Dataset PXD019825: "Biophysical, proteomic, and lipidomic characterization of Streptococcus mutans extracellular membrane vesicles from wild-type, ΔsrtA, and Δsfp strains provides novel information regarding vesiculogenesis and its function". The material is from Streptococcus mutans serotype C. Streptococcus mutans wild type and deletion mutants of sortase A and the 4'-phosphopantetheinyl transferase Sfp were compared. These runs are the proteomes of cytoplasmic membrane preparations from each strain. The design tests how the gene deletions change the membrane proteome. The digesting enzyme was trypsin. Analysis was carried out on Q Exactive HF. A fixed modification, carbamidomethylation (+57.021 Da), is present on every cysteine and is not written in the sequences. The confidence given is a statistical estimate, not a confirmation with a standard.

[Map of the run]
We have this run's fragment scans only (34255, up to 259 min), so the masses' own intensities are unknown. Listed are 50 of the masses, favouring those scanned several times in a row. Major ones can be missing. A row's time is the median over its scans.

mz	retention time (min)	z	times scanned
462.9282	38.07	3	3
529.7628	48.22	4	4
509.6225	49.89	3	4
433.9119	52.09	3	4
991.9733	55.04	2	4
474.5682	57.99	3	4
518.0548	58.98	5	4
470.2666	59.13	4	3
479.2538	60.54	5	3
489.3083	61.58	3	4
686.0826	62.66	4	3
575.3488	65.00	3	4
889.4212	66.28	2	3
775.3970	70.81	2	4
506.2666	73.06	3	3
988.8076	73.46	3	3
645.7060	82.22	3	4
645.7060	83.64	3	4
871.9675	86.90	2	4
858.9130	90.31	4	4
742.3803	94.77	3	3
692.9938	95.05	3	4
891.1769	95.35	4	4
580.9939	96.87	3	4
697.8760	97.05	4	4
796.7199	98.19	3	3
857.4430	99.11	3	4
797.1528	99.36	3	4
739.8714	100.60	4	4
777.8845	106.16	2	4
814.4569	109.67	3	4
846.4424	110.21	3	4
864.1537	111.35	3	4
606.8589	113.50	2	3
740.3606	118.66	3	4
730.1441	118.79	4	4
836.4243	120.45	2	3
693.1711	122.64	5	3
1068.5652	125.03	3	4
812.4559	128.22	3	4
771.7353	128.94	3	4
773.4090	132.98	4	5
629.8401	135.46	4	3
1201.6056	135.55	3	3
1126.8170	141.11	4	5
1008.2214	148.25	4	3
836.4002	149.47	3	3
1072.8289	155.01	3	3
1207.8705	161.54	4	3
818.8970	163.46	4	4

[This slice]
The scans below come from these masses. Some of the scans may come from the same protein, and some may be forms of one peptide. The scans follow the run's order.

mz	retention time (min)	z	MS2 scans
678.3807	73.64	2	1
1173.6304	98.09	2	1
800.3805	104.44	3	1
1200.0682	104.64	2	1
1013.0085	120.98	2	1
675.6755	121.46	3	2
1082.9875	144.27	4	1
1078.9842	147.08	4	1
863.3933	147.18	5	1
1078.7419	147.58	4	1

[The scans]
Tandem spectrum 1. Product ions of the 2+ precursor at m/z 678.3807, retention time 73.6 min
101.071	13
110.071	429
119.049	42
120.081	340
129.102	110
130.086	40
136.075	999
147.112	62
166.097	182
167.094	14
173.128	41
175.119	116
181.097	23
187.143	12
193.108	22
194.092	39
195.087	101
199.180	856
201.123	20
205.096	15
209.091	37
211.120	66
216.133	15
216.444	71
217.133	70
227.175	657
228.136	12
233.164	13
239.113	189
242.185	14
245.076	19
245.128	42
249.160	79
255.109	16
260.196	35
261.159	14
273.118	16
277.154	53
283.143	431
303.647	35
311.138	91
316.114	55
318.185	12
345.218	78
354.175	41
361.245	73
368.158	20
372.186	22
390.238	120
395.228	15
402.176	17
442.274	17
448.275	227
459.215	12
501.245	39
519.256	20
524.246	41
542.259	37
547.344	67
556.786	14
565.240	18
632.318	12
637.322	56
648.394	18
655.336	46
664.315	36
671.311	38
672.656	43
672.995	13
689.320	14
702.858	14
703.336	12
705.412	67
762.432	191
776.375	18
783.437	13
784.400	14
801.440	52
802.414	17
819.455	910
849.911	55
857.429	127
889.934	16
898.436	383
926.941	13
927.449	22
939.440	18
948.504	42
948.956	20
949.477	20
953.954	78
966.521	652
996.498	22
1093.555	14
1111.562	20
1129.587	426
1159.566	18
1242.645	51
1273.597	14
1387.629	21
Peptide call: LLYFGGGTVSTIK 99%
Assigned peaks: imm Y (136.075), y9 (819.455), a2 (199.180), b2 (227.175), y10 (966.521), internal YF-CO (283.143), y11 (1129.587), imm F (120.081), y4 (448.275), y8 (762.432), b3 (390.238), y1-H2O (129.102), internal YF (311.138), internal LY-CO (249.160), y3 (361.245), y7 (705.412), y5 (547.344), y1 (147.112), internal LY (277.154), y9-H2O (801.440), y10-H2O (948.504), internal TV-CO (173.128), y1-NH3 (130.086), y2 (260.196), internal YFG (368.158), internal TV (201.123), y6 (648.394), internal GGGT (273.118), internal FG (205.096), y11-NH3 2+ (556.786), y2-H2O (242.185)

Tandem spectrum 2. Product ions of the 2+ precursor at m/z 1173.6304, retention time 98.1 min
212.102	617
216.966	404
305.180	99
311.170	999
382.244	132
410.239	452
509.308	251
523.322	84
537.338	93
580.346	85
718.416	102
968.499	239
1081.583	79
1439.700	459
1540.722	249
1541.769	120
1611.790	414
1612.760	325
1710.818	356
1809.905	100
Peptide call: ILPNVVVATGADDISYSNVIASK 90%
Assigned peaks: internal PNV (311.170), y14 (1439.700), internal PNVV (410.239), y16 (1611.790), y17 (1710.818), internal PNVVV (509.308), y15 (1540.722), y9 (968.499), y7 (718.416), y18 (1809.905), y3 (305.180), b5 (537.338), internal PNVVVA (580.346), y10 (1081.583)

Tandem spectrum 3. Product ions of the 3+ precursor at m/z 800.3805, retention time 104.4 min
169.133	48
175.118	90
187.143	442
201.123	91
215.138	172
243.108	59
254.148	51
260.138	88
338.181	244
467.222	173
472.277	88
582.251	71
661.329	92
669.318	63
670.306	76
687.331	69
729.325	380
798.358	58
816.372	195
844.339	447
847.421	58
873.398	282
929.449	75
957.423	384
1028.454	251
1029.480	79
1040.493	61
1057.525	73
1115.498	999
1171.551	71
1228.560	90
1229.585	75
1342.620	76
Peptide call: TLGSDNVEIQNISALDFDEYR 99%
Assigned peaks: y9 (1115.498), y6 (844.339), a2 (187.143), y7 (957.423), y5 (729.325), y8 (1028.454), y2 (338.181), b8 (816.372), y3 (467.222), b2 (215.138), internal IS (201.123), y1 (175.118), y10 (1228.560), b7-NH3 (670.306), y11 (1342.620), b9 (929.449), b10 (1057.525), b11 (1171.551), y4 (582.251), b7 (687.331), b7-H2O (669.318), b10-NH3 (1040.493), internal QN (243.108), b8-H2O (798.358), b3-H2O (254.148)

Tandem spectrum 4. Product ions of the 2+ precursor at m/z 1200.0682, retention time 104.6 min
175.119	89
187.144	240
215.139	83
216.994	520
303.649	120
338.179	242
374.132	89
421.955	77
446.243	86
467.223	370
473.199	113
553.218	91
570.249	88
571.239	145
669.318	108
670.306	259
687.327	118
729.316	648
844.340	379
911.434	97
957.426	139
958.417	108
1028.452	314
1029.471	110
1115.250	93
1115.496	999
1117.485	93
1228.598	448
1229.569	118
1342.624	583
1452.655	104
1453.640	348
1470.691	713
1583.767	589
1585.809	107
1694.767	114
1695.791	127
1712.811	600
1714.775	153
The same neutral mass as scan 3, in a different charge state and at about the same time. Shared peaks include scan 3's y2, y3, y5, y6, y7, y8, y9 and y11.
Peptide call: TLGSDNVEIQNISALDFDEYR 99%
Assigned peaks: y9 (1115.496), y12 (1470.691), y5 (729.316), y14 (1712.811), y13 (1583.767), y11 (1342.624), y10 (1228.598), y6 (844.340), y3 (467.223), y12-NH3 (1453.640), y8 (1028.452), b7-NH3 (670.306), y2 (338.179), a2 (187.144), b6-NH3 (571.239), y7 (957.426), y14-NH3 (1695.791), b7 (687.327), b7-H2O (669.318), y12-H2O (1452.655), b9-H2O (911.434), y1 (175.119), internal GSDN (374.132), b6-H2O (570.249), b2 (215.139)

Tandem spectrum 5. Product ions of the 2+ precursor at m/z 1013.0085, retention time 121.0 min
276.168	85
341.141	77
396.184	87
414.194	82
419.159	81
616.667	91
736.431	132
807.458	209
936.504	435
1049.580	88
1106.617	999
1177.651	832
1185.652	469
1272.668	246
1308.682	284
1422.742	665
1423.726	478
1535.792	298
Peptide call: AADTMLNMAGIEATFVITR 99%
Assigned peaks: y10 (1106.617), y11 (1177.651), y13 (1422.742), y8 (936.504), y14 (1535.792), y12 (1308.682), y7 (807.458), y6 (736.431), y9 (1049.580), y2 (276.168), internal ADTM (419.159), b4-H2O (341.141)

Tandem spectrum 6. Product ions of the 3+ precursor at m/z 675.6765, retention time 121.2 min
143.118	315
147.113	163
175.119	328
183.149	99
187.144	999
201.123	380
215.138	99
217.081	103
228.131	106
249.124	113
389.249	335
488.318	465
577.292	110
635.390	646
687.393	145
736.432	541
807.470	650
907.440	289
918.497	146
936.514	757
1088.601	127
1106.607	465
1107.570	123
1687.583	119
The same neutral mass as scan 5, in a different charge state and at about the same time. Shared peaks include that scan's y6, y7, y8 and y10.
Peptide call: AADTMLNMAGIEATFVITR 90%
Assigned peaks: internal IT-CO (187.144), y8 (936.514), y7 (807.470), y5 (635.390), y6 (736.432), y4 (488.318), y10 (1106.607), y3 (389.249), y1 (175.119), y8-H2O (918.497), y10-H2O (1088.601), internal TF (249.124), internal LN (228.131), internal DT (217.081), internal IT (215.138)

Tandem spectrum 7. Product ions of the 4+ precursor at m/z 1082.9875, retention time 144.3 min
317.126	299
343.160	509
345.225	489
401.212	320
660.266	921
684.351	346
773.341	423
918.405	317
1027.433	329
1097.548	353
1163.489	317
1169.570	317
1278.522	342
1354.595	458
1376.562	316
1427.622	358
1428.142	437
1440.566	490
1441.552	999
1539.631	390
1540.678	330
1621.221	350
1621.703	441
Peptide call: NLDMDALGASVGMQAFANNIIEHAAYAVYDEDSM[+15.9949]SHDVAR via the M+1 peak 45%; alternatively NLDMDALGASVGMQAFAN[+0.9840]NIIEHAAYAVYDEDSM[+15.9949]SHDVAR 20%; alternatively NLDMDALGASVGMQAFANN[+0.9840]IIEHAAYAVYDEDSM[+15.9949]SHDVAR 20%
Assigned peaks, taking the likeliest candidate: b6 (660.266), b3 (343.160), y12 (1440.566), y3 (345.225), b16 (1621.703), b7 (773.341), y13 (1539.631), y25 2+ (1427.622), y29 2+ (1621.221), y6 (684.351), y8 (918.405), y12-CH4SO (1376.562), internal GMQ (317.126)

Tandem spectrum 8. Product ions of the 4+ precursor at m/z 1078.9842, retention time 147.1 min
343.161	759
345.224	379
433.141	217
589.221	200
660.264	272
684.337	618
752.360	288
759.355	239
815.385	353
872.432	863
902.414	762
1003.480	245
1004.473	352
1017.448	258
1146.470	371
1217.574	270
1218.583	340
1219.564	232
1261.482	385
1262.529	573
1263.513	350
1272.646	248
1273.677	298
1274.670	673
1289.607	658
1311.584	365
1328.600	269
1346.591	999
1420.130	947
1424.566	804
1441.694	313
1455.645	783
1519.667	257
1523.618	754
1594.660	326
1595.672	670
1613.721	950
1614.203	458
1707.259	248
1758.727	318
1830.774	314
Peptide call: NLDMDALGASVGMQAFAN[+0.9840]NIIEHAAYAVYDEDSMSHDVAR 40%; alternatively NLDMDALGASVGMQAFANN[+0.9840]IIEHAAYAVYDEDSMSHDVAR 35%
Assigned peaks, taking the likeliest candidate: y24 2+ (1346.591), y29 2+ (1613.721), y25 2+ (1420.130), y12 (1424.566), y26 2+ (1455.645), y8 (902.414), b3 (343.161), y13 (1523.618), y6 (684.337), y3 (345.224), y10 (1146.470), y7 (815.385), y34 3+ (1218.583), y14 (1594.660), b6 (660.264), y9 (1017.448), y27 2+ (1519.667), b5 (589.221)

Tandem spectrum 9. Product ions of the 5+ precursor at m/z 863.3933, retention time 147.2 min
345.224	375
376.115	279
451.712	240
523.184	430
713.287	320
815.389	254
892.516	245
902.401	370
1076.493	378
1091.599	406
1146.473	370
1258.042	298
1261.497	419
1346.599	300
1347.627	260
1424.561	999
Peptide call: NLDMDALGASVGMQAFANNIIEHAAYAVYDEDSMSHDVAR via the M+1 peak 35%; alternatively NLDMDALGASVGMQAFAN[+0.9840]NIIEHAAYAVYDEDSMSHDVAR 10%; alternatively NLDMDALGASVGMQAFANN[+0.9840]IIEHAAYAVYDEDSMSHDVAR 10%
Assigned peaks, taking the likeliest candidate: y12 (1424.561), y11 (1261.497), y3 (345.224), y8 (902.401), y10 (1146.473), y7 (815.389), y8 2+ (451.712)

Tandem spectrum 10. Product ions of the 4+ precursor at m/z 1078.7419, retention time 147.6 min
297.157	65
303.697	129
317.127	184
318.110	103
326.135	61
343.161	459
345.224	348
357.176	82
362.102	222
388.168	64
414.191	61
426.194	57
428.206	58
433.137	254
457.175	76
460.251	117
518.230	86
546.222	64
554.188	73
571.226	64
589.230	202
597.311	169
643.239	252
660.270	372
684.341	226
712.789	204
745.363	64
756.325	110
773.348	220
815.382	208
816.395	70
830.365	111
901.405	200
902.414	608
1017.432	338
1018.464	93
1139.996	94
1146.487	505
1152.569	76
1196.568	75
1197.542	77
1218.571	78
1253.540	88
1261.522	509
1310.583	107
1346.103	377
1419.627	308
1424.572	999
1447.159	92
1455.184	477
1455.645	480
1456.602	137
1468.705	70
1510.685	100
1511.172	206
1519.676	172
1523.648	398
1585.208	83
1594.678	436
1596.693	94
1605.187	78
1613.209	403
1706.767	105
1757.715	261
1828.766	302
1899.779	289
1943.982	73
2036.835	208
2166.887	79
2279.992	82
Peptide call: NLDMDALGASVGMQAFANNIIEHAAYAVYDEDSMSHDVAR 99%
Assigned peaks: y12 (1424.572), y8 (902.414), y11 (1261.522), y10 (1146.487), y26 2+ (1455.184), b3 (343.161), y14 (1594.678), y29 2+ (1613.209), y13 (1523.648), y24 2+ (1346.103), b6 (660.270), y3 (345.224), y9 (1017.432), y25 2+ (1419.627), y16 (1828.766), y15 (1757.715), internal DMDA (433.137), b6-NH3 (643.239), y6 (684.341), internal DMD (362.102), b7 (773.348), y7 (815.382), y12 2+ (712.789), b5 (589.230), b9 (901.405), internal GMQ (317.127), y5 (597.311), y4 (460.251), b8 (830.365), b7-NH3 (756.325), y23 2+ (1310.583), internal MDA (318.110), y27-NH3 2+ (1510.685), y20 2+ (1139.996), internal DALG (357.176), b4-NH3 (457.175), y21 2+ (1196.568), b5-H2O (571.226), b3-NH3 (326.135)

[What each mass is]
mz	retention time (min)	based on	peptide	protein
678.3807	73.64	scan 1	LLYFGGGTVSTIK	Cyclic-di-AMP phosphodiesterase (A0AAX1K1C2)
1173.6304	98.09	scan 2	ILPNVVVATGADDISYSNVIASK	Cyclic-di-AMP phosphodiesterase (A0AAX1K1C2)
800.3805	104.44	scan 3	TLGSDNVEIQNISALDFDEYR	Cyclic-di-AMP phosphodiesterase (A0AAX1K1C2)
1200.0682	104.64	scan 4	TLGSDNVEIQNISALDFDEYR	Cyclic-di-AMP phosphodiesterase (A0AAX1K1C2)
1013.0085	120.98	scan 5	AADTMLNMAGIEATFVITR	Cyclic-di-AMP phosphodiesterase (A0AAX1K1C2)
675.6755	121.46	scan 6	AADTMLNMAGIEATFVITR	Cyclic-di-AMP phosphodiesterase (A0AAX1K1C2)
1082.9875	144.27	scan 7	NLDMDALGASVGMQAFANNIIEHAAYAVYDEDSM[+15.9949]SHDVAR via the M+1 peak (uncertain)	Cyclic-di-AMP phosphodiesterase (A0AAX1K1C2)
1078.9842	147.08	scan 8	NLDMDALGASVGMQAFAN[+0.9840]NIIEHAAYAVYDEDSMSHDVAR (only a guess)	Cyclic-di-AMP phosphodiesterase (A0AAX1K1C2), if the peptide is right
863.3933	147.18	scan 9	NLDMDALGASVGMQAFANNIIEHAAYAVYDEDSMSHDVAR via the M+1 peak (only a guess)	Cyclic-di-AMP phosphodiesterase (A0AAX1K1C2), if the peptide is right
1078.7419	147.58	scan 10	NLDMDALGASVGMQAFANNIIEHAAYAVYDEDSMSHDVAR	Cyclic-di-AMP phosphodiesterase (A0AAX1K1C2)

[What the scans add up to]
- Scans 1, 2, 3, 4, 5, 6, 7 and 10: 5 peptides of Cyclic-di-AMP phosphodiesterase (IGS65_007480, A0AAX1K1C2). These scans cover residues 306-318, 348-387, 520-540 and 552-593 of its 657 residues. Scans 8 and 9 may belong here too.